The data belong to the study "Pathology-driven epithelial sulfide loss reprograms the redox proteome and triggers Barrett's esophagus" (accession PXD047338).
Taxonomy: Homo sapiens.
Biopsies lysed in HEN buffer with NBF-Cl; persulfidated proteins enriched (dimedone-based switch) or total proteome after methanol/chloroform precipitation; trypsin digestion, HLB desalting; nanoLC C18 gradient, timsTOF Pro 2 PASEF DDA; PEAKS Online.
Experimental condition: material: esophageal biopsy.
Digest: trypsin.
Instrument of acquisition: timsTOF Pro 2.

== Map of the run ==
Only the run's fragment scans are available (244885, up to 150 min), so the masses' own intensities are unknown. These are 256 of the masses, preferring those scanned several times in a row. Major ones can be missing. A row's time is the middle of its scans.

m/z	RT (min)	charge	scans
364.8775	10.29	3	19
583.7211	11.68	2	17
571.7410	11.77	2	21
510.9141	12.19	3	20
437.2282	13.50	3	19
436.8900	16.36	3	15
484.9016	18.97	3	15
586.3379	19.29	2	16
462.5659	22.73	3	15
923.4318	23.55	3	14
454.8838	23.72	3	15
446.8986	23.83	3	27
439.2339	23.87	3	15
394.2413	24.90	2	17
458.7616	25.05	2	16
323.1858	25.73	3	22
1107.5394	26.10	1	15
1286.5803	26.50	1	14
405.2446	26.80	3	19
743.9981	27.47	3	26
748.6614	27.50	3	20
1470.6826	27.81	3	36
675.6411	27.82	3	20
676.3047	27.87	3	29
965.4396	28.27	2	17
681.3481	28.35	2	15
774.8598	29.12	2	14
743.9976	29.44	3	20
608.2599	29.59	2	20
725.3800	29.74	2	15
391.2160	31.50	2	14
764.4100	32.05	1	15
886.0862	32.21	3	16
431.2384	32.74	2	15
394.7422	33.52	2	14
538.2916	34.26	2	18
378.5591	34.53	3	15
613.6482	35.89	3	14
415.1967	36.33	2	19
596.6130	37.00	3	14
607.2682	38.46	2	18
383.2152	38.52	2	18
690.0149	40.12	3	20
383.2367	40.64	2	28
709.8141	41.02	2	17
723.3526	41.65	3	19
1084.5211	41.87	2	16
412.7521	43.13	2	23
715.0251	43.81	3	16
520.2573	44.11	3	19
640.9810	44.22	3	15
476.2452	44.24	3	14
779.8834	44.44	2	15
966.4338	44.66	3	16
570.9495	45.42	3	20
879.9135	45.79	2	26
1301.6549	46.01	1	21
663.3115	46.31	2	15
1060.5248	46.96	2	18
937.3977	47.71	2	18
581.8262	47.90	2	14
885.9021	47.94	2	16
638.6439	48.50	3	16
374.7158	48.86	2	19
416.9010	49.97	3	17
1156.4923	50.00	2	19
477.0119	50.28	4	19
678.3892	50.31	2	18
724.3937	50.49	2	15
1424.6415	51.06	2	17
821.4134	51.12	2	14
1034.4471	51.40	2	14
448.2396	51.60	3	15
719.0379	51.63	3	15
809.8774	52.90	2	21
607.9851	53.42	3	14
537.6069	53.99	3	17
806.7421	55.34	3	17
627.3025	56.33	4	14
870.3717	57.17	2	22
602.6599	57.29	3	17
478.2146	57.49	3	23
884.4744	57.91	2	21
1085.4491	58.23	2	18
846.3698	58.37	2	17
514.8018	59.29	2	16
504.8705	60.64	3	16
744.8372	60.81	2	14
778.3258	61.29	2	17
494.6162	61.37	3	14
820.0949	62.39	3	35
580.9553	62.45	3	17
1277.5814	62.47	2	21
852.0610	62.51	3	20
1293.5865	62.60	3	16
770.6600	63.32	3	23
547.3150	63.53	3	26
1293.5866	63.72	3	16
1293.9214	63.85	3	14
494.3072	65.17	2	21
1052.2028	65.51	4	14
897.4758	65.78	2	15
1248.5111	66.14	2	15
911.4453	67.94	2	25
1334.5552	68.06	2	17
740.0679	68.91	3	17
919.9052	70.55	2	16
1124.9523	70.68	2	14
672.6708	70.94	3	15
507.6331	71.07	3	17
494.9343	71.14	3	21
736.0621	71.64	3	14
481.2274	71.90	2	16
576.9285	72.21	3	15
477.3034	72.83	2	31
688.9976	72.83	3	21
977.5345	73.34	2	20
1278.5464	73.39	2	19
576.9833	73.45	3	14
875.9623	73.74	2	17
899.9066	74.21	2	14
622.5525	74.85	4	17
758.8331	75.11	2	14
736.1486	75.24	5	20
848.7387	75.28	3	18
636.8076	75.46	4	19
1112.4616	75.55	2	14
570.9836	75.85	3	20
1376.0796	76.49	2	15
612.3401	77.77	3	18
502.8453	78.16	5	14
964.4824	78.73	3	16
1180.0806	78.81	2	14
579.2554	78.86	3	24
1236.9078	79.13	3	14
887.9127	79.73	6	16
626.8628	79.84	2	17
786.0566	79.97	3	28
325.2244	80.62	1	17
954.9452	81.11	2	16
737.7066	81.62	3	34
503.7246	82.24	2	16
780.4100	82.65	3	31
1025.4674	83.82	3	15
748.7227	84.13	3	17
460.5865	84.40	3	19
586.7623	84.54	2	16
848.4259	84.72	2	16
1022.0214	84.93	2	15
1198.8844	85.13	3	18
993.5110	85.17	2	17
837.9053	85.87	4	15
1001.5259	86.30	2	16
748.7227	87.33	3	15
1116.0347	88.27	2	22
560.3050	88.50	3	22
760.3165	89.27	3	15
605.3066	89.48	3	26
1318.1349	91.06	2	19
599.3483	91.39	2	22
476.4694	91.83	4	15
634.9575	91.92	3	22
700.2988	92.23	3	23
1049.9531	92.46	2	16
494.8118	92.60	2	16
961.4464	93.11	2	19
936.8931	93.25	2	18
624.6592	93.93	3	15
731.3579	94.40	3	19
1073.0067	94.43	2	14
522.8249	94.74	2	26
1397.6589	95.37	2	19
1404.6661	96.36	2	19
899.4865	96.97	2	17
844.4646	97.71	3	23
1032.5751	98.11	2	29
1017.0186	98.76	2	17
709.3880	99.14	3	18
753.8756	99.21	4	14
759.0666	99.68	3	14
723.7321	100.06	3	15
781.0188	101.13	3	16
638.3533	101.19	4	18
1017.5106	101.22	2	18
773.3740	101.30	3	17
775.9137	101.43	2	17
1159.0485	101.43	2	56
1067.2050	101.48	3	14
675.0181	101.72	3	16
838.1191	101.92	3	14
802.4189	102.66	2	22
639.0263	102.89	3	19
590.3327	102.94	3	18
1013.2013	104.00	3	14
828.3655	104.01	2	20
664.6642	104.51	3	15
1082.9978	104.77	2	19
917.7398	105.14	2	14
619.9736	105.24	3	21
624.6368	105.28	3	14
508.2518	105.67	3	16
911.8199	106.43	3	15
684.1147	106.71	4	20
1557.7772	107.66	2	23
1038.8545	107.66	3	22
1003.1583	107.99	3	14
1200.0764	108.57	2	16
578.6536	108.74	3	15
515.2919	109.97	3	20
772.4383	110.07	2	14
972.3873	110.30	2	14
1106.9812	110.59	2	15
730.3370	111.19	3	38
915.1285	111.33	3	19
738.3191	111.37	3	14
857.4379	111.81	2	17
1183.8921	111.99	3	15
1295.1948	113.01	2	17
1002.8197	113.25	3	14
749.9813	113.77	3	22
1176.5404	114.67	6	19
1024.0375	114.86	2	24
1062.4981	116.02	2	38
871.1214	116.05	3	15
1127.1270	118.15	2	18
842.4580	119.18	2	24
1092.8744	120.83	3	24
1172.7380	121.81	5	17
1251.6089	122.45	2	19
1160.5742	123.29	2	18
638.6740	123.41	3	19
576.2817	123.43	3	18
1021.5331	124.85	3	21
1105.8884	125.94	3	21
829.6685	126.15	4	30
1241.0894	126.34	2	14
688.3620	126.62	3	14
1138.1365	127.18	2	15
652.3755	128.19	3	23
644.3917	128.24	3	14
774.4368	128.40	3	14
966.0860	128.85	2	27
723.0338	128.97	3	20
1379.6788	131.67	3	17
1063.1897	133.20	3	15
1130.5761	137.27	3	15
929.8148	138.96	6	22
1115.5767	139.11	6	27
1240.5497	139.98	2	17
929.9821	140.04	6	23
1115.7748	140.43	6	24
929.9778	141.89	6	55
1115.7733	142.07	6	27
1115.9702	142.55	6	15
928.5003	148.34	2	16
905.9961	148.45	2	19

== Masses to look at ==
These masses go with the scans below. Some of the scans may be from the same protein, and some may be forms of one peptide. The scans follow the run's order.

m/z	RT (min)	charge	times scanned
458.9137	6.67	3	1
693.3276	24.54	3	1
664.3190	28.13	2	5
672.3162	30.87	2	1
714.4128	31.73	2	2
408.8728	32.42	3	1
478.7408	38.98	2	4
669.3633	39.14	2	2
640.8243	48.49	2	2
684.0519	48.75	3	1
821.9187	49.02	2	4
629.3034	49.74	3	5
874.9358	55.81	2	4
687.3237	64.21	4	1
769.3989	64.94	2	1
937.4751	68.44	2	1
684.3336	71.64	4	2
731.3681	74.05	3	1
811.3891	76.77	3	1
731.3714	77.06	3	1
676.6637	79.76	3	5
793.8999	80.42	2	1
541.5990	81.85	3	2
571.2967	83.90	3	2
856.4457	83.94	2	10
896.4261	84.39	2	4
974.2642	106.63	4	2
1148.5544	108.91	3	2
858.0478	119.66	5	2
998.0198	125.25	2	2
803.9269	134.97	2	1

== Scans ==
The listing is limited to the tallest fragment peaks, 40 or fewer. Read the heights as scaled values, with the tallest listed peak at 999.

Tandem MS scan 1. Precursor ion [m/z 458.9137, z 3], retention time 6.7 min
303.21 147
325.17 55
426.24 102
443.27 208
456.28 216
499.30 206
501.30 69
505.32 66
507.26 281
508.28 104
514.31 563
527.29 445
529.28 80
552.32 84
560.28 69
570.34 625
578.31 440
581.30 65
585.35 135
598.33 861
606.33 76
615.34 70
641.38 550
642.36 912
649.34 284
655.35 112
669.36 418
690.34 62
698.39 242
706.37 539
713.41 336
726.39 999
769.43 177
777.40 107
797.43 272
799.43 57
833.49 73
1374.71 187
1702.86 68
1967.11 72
Matched peaks: 303.21 is y2, 578.31 is y5, 649.34 is y6, 325.17 is y6(2+), 706.37 is y7, 777.40 is y8, 527.29 is b5, 598.33 is b6, 669.36 is b7, 726.39 is b8, 797.43 is b9, 443.27 is y4-64, 514.31 is y5-64, 642.36 is y7-64, 713.41 is y8-64, 581.30 is b6-17, 499.30 is a5, 570.34 is a6, 698.39 is a8, 769.43 is a9, 1374.71 is p
First choice: LRGEAAAGAAGM(ox)KR (confidence 90%)
From: Kinesin light chain 3 (KLC3, Q6P597)

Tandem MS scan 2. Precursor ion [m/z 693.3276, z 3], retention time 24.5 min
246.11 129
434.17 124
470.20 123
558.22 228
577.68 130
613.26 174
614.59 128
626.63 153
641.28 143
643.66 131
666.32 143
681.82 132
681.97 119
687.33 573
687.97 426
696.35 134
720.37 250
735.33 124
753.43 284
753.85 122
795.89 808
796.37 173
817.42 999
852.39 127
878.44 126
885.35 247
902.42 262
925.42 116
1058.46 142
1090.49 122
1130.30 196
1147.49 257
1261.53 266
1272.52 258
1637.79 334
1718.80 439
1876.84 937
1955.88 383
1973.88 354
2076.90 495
Matched peaks: 720.37 is y6, 817.42 is y7, 1718.80 is y15, 1261.53 is b12, 434.17 is y3-17, 470.20 is b5-18, 558.22 is b6-17, 246.11 is int(SGT)
First choice: NSGTQSDGEEKQPGLVM(ox)ER (confidence 90%)
From: LLGL scribble cell polarity complex component 2 (LLGL2, Q6P1M3)

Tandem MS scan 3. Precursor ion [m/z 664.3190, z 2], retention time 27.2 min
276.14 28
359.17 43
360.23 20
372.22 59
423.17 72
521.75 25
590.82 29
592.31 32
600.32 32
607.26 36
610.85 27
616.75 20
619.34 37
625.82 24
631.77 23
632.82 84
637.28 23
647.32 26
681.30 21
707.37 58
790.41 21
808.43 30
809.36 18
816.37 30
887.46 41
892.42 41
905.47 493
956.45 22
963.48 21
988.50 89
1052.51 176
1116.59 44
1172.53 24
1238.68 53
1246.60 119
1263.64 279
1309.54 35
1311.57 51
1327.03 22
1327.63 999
Matched peaks: 372.22 is y4, 707.37 is y7, 808.43 is y8, 905.47 is y9, 1052.51 is y10, 276.14 is b2, 423.17 is b3, 790.41 is y8-18, 887.46 is y9-18, 988.50 is y10-64, 359.17 is b3-64, 892.42 is b8-64, 1327.63 is p
First choice: M(ox)KM(ox)PTFSTPGAK (confidence 90%)
From: Neuroblast differentiation-associated protein AHNAK (AHNAK, Q09666)

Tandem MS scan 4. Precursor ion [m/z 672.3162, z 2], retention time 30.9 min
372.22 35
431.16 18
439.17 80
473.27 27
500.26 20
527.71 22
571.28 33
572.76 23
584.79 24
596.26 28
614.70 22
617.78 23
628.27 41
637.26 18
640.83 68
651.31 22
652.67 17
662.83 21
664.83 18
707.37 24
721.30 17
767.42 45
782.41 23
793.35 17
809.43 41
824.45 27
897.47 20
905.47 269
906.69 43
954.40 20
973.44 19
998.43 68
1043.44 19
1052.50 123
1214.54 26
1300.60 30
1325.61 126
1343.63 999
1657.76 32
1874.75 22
Matched peaks: 372.22 is y4, 473.27 is y5, 707.37 is y7, 905.47 is y9, 1052.50 is y10, 439.17 is b3, 637.26 is b5, 954.40 is b8-18, 1343.63 is p
First choice: M(diox)KM(ox)PTFSTPGAK (confidence 40%) / none of these (confidence 60%)
From: Neuroblast differentiation-associated protein AHNAK (AHNAK, Q09666), if the peptide is right

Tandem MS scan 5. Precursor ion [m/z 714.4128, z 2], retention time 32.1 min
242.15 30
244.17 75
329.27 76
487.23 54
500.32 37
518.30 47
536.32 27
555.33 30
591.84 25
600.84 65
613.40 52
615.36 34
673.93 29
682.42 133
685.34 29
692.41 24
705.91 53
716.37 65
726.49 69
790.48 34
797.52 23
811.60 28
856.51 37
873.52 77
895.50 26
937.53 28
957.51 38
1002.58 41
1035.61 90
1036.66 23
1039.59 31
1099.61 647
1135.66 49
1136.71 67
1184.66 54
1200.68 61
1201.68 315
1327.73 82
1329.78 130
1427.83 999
Matched peaks: 244.17 is y2, 500.32 is y4, 613.40 is y5, 726.49 is y6, 873.52 is y7, 1002.58 is y8, 1099.61 is y9, 1200.68 is y10, 600.84 is y10(2+), 1184.66 is b10, 856.51 is y7-17, 682.42 is p-64(2+), 705.91 is p-17(2+), 1427.83 is p
First choice: VKTPEM(ox)IIQKPK (confidence 99%)
From: Neuroblast differentiation-associated protein AHNAK (AHNAK, Q09666)

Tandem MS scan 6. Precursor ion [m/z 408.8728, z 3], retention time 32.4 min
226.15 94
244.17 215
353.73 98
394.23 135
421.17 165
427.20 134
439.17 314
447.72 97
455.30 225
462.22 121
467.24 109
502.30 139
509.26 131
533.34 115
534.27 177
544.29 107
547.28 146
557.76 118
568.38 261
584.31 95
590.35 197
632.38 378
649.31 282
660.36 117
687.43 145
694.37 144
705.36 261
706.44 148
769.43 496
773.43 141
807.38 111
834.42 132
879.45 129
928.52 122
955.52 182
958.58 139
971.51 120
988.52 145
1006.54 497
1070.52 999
Matched peaks: 244.17 is y2, 632.38 is y5, 769.43 is y6, 955.52 is y7, 1070.52 is y8, 584.31 is y9(2+), 834.42 is b7, 226.15 is y2-18, 455.30 is y4-64, 568.38 is y5-64, 439.17 is int(DWH), 649.31 is int(PDWHL)
First choice: GPDWHLKM(ox)PK (confidence 90%)
From: Neuroblast differentiation-associated protein AHNAK (AHNAK, Q09666)

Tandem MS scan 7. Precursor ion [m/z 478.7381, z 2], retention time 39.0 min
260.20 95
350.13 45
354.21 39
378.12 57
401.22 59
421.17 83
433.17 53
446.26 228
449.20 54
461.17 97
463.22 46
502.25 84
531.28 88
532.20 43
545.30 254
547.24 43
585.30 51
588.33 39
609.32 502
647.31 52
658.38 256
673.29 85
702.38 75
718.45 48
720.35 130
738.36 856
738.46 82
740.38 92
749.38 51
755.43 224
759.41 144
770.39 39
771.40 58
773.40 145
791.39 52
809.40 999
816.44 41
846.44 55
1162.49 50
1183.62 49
Matched peaks: 260.20 is y2, 446.26 is y4, 609.32 is y5, 738.36 is y6, 809.40 is y7, 720.35 is y6-18, 791.39 is y7-18, 463.22 is int(YGEI)
First choice: FAEYGEIK (confidence 99%)
From: RNA-binding protein 8A (RBM8A, Q9Y5S9)

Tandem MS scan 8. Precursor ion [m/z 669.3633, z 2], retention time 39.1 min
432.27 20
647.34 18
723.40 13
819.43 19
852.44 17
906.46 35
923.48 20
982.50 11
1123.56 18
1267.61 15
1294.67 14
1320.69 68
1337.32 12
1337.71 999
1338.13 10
Matched peaks: 906.46 is b8, 1337.71 is p
First choice: RVTAYTVDVTGR (confidence 60%) / none of these (confidence 40%)
From: Neuroblast differentiation-associated protein AHNAK (AHNAK, Q09666), if the peptide is right

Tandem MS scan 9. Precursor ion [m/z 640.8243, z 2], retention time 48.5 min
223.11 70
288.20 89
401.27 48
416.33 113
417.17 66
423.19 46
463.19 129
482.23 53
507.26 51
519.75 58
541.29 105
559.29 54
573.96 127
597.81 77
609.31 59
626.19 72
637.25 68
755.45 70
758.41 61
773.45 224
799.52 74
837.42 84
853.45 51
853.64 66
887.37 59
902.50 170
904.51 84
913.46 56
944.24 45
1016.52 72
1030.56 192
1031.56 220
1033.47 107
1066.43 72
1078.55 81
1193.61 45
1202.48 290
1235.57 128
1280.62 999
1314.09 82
Matched peaks: 288.20 is y2, 773.45 is y6, 902.50 is y7, 1030.56 is y8, 1193.61 is y9, 637.25 is b5, 755.45 is y6-18, 507.26 is y8-17(2+), 223.11 is a2
First choice: SYQEELDKLR (confidence 99%)
From: FK506-binding protein 15 (FKBP15, Q5T1M5)

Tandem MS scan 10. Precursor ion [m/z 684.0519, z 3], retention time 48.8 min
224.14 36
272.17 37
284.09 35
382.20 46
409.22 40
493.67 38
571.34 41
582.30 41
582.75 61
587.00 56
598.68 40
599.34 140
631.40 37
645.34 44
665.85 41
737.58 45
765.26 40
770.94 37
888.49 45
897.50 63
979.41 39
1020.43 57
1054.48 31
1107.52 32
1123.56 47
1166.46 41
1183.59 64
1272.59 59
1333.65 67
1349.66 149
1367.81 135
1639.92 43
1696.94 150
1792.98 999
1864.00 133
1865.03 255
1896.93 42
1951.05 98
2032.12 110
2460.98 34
Matched peaks: 224.14 is y4(2+), 1792.98 is y18, 1951.05 is y20, 272.17 is y5-17(2+), 888.49 is y18-17(2+)
First choice: VSAPGVQGDVKGPQVALKGSR (confidence 60%) / none of these (confidence 40%)
From: Neuroblast differentiation-associated protein AHNAK (AHNAK, Q09666), if the peptide is right

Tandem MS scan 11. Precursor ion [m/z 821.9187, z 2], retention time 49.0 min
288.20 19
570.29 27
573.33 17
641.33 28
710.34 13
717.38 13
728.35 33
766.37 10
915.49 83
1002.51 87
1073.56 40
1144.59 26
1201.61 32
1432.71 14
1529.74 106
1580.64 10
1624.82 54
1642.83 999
Matched peaks: 288.20 is y2, 573.33 is y5, 717.38 is y7, 915.49 is y9, 1002.51 is y10, 1073.56 is y11, 1144.59 is y12, 1201.61 is y13, 1432.71 is y16, 1529.74 is y17, 570.29 is b7, 641.33 is b8, 728.35 is b9, 710.34 is b9-18, 1642.83 is p
First choice: LPSGSGAASPTGSAVDIR (confidence 99%)
From: Neuroblast differentiation-associated protein AHNAK (AHNAK, Q09666)

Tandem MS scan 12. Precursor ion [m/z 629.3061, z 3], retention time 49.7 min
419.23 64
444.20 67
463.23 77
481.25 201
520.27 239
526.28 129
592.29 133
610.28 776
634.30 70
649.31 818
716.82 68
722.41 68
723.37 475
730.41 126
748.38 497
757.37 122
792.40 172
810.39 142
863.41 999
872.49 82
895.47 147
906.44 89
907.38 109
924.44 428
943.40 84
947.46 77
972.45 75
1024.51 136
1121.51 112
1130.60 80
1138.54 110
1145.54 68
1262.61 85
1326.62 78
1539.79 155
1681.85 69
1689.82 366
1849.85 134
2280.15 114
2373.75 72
Matched peaks: 419.23 is y4, 520.27 is y5, 649.31 is y6, 748.38 is y7, 863.41 is y8, 481.25 is b4, 610.28 is b5, 723.37 is b6, 810.39 is b7, 924.44 is b8, 1138.54 is b10, 1145.54 is y11-18, 463.23 is b4-18, 792.40 is b7-18, 906.44 is b8-18, 1121.51 is b10-17
First choice: HELTEISNVDVETQSGK (confidence 99%)
From: Neuroblast differentiation-associated protein AHNAK (AHNAK, Q09666)

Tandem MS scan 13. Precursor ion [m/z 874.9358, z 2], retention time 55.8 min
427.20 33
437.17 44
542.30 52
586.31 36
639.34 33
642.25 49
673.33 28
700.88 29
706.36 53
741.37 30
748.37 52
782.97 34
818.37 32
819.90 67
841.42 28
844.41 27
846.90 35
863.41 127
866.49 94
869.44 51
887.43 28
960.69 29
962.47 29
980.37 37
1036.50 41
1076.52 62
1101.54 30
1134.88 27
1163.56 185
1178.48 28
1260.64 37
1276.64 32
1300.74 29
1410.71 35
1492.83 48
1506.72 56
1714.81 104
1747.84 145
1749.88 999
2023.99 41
Matched peaks: 748.37 is y7, 863.41 is y8, 962.47 is y9, 1076.52 is y10, 1163.56 is y11, 1276.64 is y12, 1506.72 is y14, 586.31 is b5, 673.33 is b6, 869.44 is b8-17
First choice: ELTEISNVDVETQSGK (confidence 90%)
From: Neuroblast differentiation-associated protein AHNAK (AHNAK, Q09666)

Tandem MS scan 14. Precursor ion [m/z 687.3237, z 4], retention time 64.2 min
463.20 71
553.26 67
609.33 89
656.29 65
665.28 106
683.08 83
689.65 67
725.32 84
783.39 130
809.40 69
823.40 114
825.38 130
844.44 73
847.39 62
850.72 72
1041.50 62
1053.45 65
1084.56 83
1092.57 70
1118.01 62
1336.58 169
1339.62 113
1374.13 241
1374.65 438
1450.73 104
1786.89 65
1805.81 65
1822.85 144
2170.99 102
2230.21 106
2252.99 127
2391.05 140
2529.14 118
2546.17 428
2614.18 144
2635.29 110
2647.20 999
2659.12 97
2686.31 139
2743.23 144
Matched peaks: 609.33 is y5, 809.40 is y7, 1084.56 is y9, 847.39 is y14(2+), 1822.85 is y15, 2252.99 is y19, 2546.17 is y22, 2647.20 is y23, 823.40 is b8, 1805.81 is y15-17, 1118.01 is y19-18(2+), 2529.14 is y22-17, 683.08 is p-17(4+)
First choice: VTGVHEEATEEDIHDKFAEYGEIK (confidence 90%)
From: RNA-binding protein 8A (RBM8A, Q9Y5S9)

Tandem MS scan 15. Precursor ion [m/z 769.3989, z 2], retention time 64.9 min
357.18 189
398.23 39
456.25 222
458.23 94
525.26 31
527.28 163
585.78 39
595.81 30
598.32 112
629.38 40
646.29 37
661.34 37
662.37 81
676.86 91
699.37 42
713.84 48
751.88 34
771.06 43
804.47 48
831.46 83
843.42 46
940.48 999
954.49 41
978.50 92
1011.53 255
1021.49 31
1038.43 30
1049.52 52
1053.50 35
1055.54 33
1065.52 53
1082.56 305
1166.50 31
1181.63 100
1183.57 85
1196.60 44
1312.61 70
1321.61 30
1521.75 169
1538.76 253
Matched peaks: 458.23 is y4, 699.37 is y7, 843.42 is y9, 940.48 is y10, 1011.53 is y11, 1082.56 is y12, 1181.63 is y13, 357.18 is b3, 456.25 is b4, 527.28 is b5, 598.32 is b6, 1065.52 is y12-17
First choice: (ac)-SVQVAAPGSAGLGPER (confidence 90%)
From: Kinesin light chain 3 (KLC3, Q6P597)

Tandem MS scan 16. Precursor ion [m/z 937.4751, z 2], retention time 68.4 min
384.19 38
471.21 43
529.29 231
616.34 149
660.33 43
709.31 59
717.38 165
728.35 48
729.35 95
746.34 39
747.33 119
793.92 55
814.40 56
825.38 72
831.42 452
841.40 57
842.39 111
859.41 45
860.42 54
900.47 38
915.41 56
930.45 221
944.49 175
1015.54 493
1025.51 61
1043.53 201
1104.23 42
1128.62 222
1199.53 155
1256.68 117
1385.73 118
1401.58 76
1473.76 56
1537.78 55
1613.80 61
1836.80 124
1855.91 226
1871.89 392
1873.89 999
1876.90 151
Matched peaks: 529.29 is y5, 616.34 is y6, 717.38 is y7, 831.42 is y8, 944.49 is y9, 1015.54 is y10, 1128.62 is y11, 1256.68 is y12, 1385.73 is y13, 746.34 is b7, 859.41 is b8, 930.45 is b9, 1043.53 is b10, 814.40 is y8-17, 384.19 is b4-18, 471.21 is b5-18, 841.40 is b8-18, 842.39 is b8-17, 1025.51 is b10-18
First choice: SNSLSEQLAINTSPDAVK (confidence 99%)
From: FK506-binding protein 15 (FKBP15, Q5T1M5)

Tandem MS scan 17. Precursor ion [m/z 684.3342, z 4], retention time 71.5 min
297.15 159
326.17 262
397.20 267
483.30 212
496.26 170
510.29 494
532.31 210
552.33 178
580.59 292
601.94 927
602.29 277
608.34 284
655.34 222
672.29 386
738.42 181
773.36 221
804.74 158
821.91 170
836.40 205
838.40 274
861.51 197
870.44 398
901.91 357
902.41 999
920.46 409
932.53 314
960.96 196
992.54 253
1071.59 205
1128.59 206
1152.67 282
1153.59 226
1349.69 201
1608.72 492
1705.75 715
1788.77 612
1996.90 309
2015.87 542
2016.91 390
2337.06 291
Matched peaks: 532.31 is y4, 1608.72 is y13, 1705.75 is y14, 901.91 is y15(2+), 672.29 is y17(3+), 397.20 is b4, 510.29 is b5, 932.53 is b9, 1996.90 is y17-18, 920.46 is b17-18(2+)
First choice: APLDIPIPDPPPKDDEM(ox)ETDKQEK (confidence 90%)
From: Proteasome activator complex subunit 2 (PSME2, Q9UL46)

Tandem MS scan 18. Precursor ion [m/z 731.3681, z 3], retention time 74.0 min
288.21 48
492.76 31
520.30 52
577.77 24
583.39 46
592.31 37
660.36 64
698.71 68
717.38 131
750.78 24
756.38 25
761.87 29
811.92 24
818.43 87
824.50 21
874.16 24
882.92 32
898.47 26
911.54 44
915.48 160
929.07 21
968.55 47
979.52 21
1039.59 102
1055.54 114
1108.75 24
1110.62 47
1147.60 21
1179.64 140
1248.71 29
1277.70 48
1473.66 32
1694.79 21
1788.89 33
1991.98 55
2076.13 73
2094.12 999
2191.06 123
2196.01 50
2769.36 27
Compared with scan 11, this peptide measures about 549.26 Da heavier. Recurring here: that scan's y2, y7 and y9.
Matched peaks: 288.21 is y2, 660.36 is y6, 717.38 is y7, 818.43 is y8, 915.48 is y9, 1991.98 is y20, 583.39 is b5, 824.50 is b8, 911.54 is b9, 968.55 is b10, 1039.59 is b11, 520.30 is b11(2+), 1110.62 is b12, 898.47 is y9-17, 492.76 is y10-98(2+), 1055.54 is y11-98, 592.31 is y13-98(2+), 756.38 is y17-98(2+), 1179.64 is b13-98, 698.71 is p-98(3+)
First choice: TVIRLPSGSGAAS(ph)PTGSAVDIR (confidence 99%)
From: Neuroblast differentiation-associated protein AHNAK (AHNAK, Q09666)

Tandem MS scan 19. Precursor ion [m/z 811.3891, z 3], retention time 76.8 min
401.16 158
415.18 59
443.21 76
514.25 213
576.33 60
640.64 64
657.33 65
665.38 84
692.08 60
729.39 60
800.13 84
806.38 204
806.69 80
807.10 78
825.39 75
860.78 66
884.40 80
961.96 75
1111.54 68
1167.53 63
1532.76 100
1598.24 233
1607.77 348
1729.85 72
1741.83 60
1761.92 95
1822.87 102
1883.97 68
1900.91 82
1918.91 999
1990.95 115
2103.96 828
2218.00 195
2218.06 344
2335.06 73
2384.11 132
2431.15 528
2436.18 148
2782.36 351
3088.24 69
Matched peaks: nothing assigned
First choice: unassigned

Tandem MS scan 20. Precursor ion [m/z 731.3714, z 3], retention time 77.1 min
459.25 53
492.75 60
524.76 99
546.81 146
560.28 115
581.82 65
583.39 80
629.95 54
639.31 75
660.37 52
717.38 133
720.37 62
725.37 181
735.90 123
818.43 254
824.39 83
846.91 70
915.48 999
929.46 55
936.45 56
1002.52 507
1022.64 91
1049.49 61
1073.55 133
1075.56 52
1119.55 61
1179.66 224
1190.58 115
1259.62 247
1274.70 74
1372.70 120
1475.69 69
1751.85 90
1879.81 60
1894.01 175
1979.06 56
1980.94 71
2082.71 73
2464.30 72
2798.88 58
Matched peaks: 660.37 is y6, 717.38 is y7, 818.43 is y8, 915.48 is y9, 1002.52 is y10, 1073.55 is y11, 583.39 is b5, 524.76 is b10(2+), 1119.55 is b11, 560.28 is b11(2+), 1190.58 is b12, 639.31 is b13(2+), 1475.69 is b15, 492.75 is y10-18(2+), 1894.01 is y20-98, 546.81 is b12-98(2+), 1179.66 is b13-98, 1259.62 is b13-18, 725.37 is p-18(3+)
First choice: TVIRLPS(ph)GSGAASPTGSAVDIR (confidence 45%) / TVIRLPSGS(ph)GAASPTGSAVDIR (confidence 40%) / none of these (confidence 15%)
From: Neuroblast differentiation-associated protein AHNAK (AHNAK, Q09666)

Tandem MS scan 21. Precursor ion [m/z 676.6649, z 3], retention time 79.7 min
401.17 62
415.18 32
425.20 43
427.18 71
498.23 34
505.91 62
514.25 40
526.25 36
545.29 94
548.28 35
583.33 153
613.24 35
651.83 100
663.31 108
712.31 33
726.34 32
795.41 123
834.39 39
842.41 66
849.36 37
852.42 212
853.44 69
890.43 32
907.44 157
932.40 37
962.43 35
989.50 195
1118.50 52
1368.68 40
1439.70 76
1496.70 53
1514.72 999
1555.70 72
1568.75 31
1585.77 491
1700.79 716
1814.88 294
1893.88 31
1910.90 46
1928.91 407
Matched peaks: 583.33 is y4, 795.41 is y6, 852.42 is y7, 989.50 is y8, 651.83 is y11(2+), 1514.72 is y13, 1585.77 is y14, 1700.79 is y15, 907.44 is y16(2+), 1928.91 is y17, 514.25 is b5, 1496.70 is y13-18, 1568.75 is y14-17, 1910.90 is y17-18, 425.20 is b4-18, 427.18 is int(PDVD), 526.25 is int(PDVDV), 663.31 is int(PDVDVH)
First choice: VDIDAPDVDVHGPDWHLK (confidence 99%)
From: Neuroblast differentiation-associated protein AHNAK (AHNAK, Q09666)

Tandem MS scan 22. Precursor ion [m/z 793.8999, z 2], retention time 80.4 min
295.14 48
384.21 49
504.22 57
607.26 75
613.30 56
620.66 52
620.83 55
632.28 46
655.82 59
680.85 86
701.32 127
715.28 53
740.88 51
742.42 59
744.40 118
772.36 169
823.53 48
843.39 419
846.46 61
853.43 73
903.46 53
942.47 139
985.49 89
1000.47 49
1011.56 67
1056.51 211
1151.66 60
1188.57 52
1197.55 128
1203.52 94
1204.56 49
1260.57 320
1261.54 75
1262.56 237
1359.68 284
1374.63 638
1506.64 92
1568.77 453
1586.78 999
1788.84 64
Matched peaks: 701.32 is y5, 772.36 is y6, 843.39 is y7, 942.47 is y8, 1261.54 is y11, 1374.63 is y12, 744.40 is b7, 1197.55 is y11-64, 1586.78 is p
First choice: IVIGM(ox)DVAASEFYR (confidence 90%)
From: Gamma-enolase (ENO2, P09104)

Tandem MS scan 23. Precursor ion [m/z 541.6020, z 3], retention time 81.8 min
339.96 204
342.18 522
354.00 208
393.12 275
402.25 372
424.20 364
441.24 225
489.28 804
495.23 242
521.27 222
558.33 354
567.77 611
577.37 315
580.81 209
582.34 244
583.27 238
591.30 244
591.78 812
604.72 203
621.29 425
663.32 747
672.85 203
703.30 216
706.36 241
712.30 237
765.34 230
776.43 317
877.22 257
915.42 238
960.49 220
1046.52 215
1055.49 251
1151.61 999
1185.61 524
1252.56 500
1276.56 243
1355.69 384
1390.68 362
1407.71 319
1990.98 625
Matched peaks: 402.25 is y4, 489.28 is y5, 776.43 is y8, 915.42 is y9, 591.78 is y12(2+), 342.18 is b4, 441.24 is b5, 960.49 is b10, 583.27 is y12-17(2+), 521.27 is b6-17
First choice: GGVQVPAVDISSSLGGR with an aluminium ion in place of three protons (+23.958 Da); the site is not settled (confidence 40%) / none of these (confidence 60%)
From: Neuroblast differentiation-associated protein AHNAK (AHNAK, Q09666), if the peptide is right

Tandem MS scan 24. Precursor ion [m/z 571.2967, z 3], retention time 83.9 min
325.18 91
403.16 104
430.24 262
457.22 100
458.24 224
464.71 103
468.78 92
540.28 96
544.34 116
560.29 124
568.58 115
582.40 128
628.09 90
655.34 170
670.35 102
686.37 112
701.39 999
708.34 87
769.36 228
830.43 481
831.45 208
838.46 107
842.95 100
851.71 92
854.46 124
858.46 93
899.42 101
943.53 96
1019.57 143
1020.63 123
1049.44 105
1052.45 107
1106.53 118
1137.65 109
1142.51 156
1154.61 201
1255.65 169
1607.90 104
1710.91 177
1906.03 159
Matched peaks: 430.24 is y4, 701.39 is y7, 830.43 is y8, 943.53 is y9, 1154.61 is y11, 1255.65 is y12, 457.22 is b4, 655.34 is b6, 769.36 is b7, 540.28 is b5-18, 325.18 is int(PNL)
First choice: VDIETPNLEGTLTGPR (confidence 90%)
From: Neuroblast differentiation-associated protein AHNAK (AHNAK, Q09666)

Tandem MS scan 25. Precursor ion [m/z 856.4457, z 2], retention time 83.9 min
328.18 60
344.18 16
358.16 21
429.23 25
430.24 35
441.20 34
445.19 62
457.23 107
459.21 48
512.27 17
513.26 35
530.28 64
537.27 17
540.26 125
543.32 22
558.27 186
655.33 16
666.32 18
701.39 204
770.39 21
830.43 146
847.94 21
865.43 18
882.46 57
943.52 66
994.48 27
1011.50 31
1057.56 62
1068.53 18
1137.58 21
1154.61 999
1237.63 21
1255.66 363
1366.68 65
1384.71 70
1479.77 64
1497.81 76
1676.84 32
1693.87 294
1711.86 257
Same neutral mass as scan 24, in a different charge state and at about the same time. The peaks in common include scan 24's b4, b6, y4, y7, y8, y9, y11 and y12.
Matched peaks: 430.24 is y4, 543.32 is y5, 701.39 is y7, 830.43 is y8, 943.52 is y9, 1057.56 is y10, 1154.61 is y11, 1255.66 is y12, 1384.71 is y13, 1497.81 is y14, 328.18 is b3, 457.23 is b4, 558.27 is b5, 655.33 is b6, 882.46 is b8, 1011.50 is b9, 1068.53 is b10, 1137.58 is y11-17, 1237.63 is y12-18, 1479.77 is y14-18, 540.26 is b5-18, 865.43 is b8-17, 994.48 is b9-17, 1366.68 is b13-17, 530.28 is a5, 847.94 is p-17(2+), 344.18 is int(IET), 358.16 is int(DIE), 459.21 is int(DIET)
First choice: VDIETPNLEGTLTGPR (confidence 99%)
From: Neuroblast differentiation-associated protein AHNAK (AHNAK, Q09666)

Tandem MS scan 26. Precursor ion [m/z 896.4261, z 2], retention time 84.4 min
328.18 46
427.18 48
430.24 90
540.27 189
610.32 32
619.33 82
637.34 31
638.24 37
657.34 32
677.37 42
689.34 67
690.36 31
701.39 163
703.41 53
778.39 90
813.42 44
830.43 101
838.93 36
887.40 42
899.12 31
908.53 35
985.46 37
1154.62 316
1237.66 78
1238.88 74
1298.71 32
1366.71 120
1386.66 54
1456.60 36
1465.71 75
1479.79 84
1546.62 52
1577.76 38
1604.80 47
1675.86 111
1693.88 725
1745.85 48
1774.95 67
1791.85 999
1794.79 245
Compared with scan 25, this peptide measures about 79.96 Da heavier. The peaks in common include scan 25's b3, y4, y7, y8 and y11. Shifted by that mass: that scan's b5 to 638.24, y14 to 1577.76.
Matched peaks: 430.24 is y4, 701.39 is y7, 830.43 is y8, 1154.62 is y11, 1577.76 is y14, 328.18 is b3, 638.24 is b5, 813.42 is y8-17, 1237.66 is y12-98, 619.33 is y12-98(2+), 1366.71 is y13-98, 1479.79 is y14-98, 540.27 is b5-98, 1791.85 is p
First choice: VDIET(ph)PNLEGTLTGPR (confidence 90%)
From: Neuroblast differentiation-associated protein AHNAK (AHNAK, Q09666)

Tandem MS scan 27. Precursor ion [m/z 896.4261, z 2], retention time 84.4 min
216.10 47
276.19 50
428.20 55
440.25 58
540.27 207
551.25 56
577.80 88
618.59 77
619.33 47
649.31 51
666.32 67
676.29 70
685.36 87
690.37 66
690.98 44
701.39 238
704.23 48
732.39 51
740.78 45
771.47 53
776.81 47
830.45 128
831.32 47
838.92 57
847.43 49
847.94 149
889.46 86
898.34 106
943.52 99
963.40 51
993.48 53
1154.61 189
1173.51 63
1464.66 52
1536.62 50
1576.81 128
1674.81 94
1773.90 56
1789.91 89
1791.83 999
The same precursor as scan 26 and at about the same time. Shared peaks include scan 26's y7, y8 and y11.
Matched peaks: 701.39 is y7, 830.45 is y8, 943.52 is y9, 1154.61 is y11, 577.80 is y11(2+), 1464.66 is y13, 619.33 is y12-98(2+), 540.27 is b5-98, 831.32 is b7-18, 993.48 is b9-98, 847.43 is p-98(2+), 1791.83 is p
First choice: VDIET(ph)PNLEGTLTGPR (confidence 90%)
From: Neuroblast differentiation-associated protein AHNAK (AHNAK, Q09666)

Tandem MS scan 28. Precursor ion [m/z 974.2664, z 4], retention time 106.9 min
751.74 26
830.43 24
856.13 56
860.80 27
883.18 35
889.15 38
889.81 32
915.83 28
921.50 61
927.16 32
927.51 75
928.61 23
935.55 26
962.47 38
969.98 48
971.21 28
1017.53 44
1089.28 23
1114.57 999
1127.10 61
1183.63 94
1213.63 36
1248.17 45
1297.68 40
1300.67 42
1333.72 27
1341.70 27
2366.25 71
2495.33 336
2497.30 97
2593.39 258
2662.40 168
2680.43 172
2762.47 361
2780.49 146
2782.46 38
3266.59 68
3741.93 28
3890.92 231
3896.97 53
Matched peaks: 1017.53 is y10, 1114.57 is y11, 1213.63 is y12, 1300.67 is y13, 1127.10 is b23(2+), 751.74 is b23(3+), 2366.25 is b24, 1183.63 is b24(2+), 2495.33 is b25, 1248.17 is b25(2+), 1297.68 is b26(2+), 2780.49 is b28, 927.51 is b28(3+), 2762.47 is b28-18
First choice: VSAPEVSVGHKGGK(me)PGLTIQAPQLEVSVPSANIEGLEGK (confidence 10%) / VSAPEVSVGHK(me)GGKPGLTIQAPQLEVSVPSANIEGLEGK (confidence 10%) / VSAPE(me)VSVGHKGGKPGLTIQAPQLEVSVPSANIEGLEGK (confidence 10%) / VSAPEVSVGHKGGKPGLTIQAPQLE(me)VSVPSANIEGLEGK (confidence 5%) / none of these (confidence 65%)
From: Neuroblast differentiation-associated protein AHNAK (AHNAK, Q09666), if the peptide is right

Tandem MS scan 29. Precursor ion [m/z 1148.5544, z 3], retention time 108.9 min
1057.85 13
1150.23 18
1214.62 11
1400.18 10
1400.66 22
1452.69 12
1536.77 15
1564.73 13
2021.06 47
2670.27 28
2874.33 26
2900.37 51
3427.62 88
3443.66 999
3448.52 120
Matched peaks: 1536.77 is y13, 2021.06 is y18, 2670.27 is y23, 1400.18 is y24(2+), 2900.37 is y25, 1564.73 is y27(2+), 3443.66 is p
First choice: TTIDLTEDENQYSIGNLKPDTEYEVSLISR (confidence 60%) / none of these (confidence 40%)
From: Tenascin (TNC, P24821), if the peptide is right

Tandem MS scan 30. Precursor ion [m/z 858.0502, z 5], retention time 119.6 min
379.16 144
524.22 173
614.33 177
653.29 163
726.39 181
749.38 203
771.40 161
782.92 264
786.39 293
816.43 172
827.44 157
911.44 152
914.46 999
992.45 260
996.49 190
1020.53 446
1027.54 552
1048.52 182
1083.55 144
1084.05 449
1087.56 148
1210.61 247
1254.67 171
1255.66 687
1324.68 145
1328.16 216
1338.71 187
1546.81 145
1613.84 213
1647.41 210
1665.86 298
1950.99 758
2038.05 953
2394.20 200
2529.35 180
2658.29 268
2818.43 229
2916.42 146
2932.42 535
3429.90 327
Matched peaks: 1210.61 is y11, 782.92 is y14(2+), 1665.86 is y15, 1950.99 is y18, 2038.05 is y19, 1083.55 is y20(2+), 1328.16 is y24(2+), 2818.43 is y25, 786.39 is b8, 914.46 is b9, 1027.54 is b10, 1254.67 is b13, 816.43 is b16(2+), 1546.81 is y14-18, 1338.71 is b14-17, 726.39 is b15-17(2+), 1613.84 is b16-18
First choice: TGVVKEGDQIVGATIYFDNLQSGEVTQLLNTM(ox)GHHTVGLK (confidence 90%)
From: Neuroblast differentiation-associated protein AHNAK (AHNAK, Q09666)

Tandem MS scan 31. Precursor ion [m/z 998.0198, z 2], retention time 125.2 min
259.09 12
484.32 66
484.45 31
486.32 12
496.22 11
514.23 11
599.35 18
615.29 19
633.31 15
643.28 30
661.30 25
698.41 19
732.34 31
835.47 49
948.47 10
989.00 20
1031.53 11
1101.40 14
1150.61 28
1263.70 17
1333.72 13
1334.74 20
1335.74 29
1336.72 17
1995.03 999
Matched peaks: 484.32 is y4, 599.35 is y5, 698.41 is y6, 835.47 is y7, 1150.61 is y10, 1263.70 is y11, 1334.74 is y12, 514.23 is b5, 661.30 is b6, 732.34 is b7, 496.22 is b5-18, 643.28 is b6-18, 989.00 is p-18(2+), 1995.03 is p, 1335.74 is y12 isotope
First choice: (pyro)-QFGPTFALDTVHVDPVIR (confidence 90%)
From: NLR family member X1 (NLRX1, Q86UT6)

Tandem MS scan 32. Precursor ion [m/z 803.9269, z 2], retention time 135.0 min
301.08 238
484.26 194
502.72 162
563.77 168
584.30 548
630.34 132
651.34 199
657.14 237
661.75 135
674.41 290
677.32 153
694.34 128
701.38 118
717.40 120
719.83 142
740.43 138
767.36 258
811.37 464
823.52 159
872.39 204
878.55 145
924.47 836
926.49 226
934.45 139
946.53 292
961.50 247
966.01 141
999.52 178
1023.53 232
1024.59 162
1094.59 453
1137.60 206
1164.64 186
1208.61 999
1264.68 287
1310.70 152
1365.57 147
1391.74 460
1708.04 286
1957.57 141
Matched peaks: 811.37 is y7, 924.47 is y8, 1023.53 is y9, 1094.59 is y10, 1208.61 is y11, 584.30 is b6
First choice: DALVNAVIDSLSAYR (confidence 90%)
From: Protein transport protein Sec24A (SEC24A, O95486)

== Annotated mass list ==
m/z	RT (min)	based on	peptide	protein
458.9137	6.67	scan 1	LRGEAAAGAAGM(ox)KR	KLC3
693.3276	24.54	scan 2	NSGTQSDGEEKQPGLVM(ox)ER	LLGL2
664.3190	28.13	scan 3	M(ox)KM(ox)PTFSTPGAK	AHNAK
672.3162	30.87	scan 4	M(diox)KM(ox)PTFSTPGAK (only a guess)	AHNAK, if the peptide is right
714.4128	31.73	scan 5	VKTPEM(ox)IIQKPK	AHNAK
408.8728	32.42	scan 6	GPDWHLKM(ox)PK	AHNAK
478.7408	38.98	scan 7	FAEYGEIK	RBM8A
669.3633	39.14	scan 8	RVTAYTVDVTGR (uncertain)	AHNAK, if the peptide is right
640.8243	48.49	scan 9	SYQEELDKLR	FKBP15
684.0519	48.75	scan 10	VSAPGVQGDVKGPQVALKGSR (uncertain)	AHNAK, if the peptide is right
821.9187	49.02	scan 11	LPSGSGAASPTGSAVDIR	AHNAK
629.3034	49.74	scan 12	HELTEISNVDVETQSGK	AHNAK
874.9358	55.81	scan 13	ELTEISNVDVETQSGK	AHNAK
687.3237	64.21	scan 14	VTGVHEEATEEDIHDKFAEYGEIK	RBM8A
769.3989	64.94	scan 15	(ac)-SVQVAAPGSAGLGPER	KLC3
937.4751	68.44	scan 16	SNSLSEQLAINTSPDAVK	FKBP15
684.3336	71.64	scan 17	APLDIPIPDPPPKDDEM(ox)ETDKQEK	PSME2
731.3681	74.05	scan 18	TVIRLPSGSGAAS(ph)PTGSAVDIR	AHNAK
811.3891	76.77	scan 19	unknown	-
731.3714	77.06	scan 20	TVIRLPS(ph)GSGAASPTGSAVDIR (site uncertain)	AHNAK
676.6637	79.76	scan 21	VDIDAPDVDVHGPDWHLK	AHNAK
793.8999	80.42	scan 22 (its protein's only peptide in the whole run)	IVIGM(ox)DVAASEFYR	ENO2 (rests on one peptide)
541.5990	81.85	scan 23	GGVQVPAVDISSSLGGR plus an aluminium ion in place of three protons (+23.958 Da), site not determined (only a guess)	AHNAK, if the peptide is right
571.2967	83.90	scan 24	VDIETPNLEGTLTGPR	AHNAK
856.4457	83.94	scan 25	VDIETPNLEGTLTGPR	AHNAK
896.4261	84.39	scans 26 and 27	VDIET(ph)PNLEGTLTGPR	AHNAK
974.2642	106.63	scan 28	VSAPEVSVGHKGGK(me)PGLTIQAPQLEVSVPSANIEGLEGK (only a guess)	AHNAK, if the peptide is right
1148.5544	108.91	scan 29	TTIDLTEDENQYSIGNLKPDTEYEVSLISR (uncertain)	TNC, if the peptide is right
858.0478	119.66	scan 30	TGVVKEGDQIVGATIYFDNLQSGEVTQLLNTM(ox)GHHTVGLK	AHNAK
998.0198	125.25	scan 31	(pyro)-QFGPTFALDTVHVDPVIR	NLRX1
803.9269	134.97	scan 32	DALVNAVIDSLSAYR	SEC24A

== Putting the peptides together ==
- Scans 1 and 15: 2 peptides of Kinesin light chain 3 (KLC3, Q6P597). These scans cover residues 2-17 and 450-463 of its 504 residues.
- Scans 3, 5, 6, 11, 12, 13, 18, 20, 21, 24, 25, 26, 27 and 30: 10 peptides of Neuroblast differentiation-associated protein AHNAK (AHNAK, Q09666). These scans cover residues 46-85, 187-225, 488-499, 541-556, 631-642 and 731-751 of its 5890 residues. Scans 4, 8, 10, 23 and 28 may belong here too.
- Scans 7 and 14: 2 peptides of RNA-binding protein 8A (RBM8A, Q9Y5S9). These scans cover residues 77-100 of its 174 residues.
- Scans 9 and 16: 2 peptides of FK506-binding protein 15 (FKBP15, Q5T1M5). These scans cover residues 344-361 and 767-776 of its 1219 residues.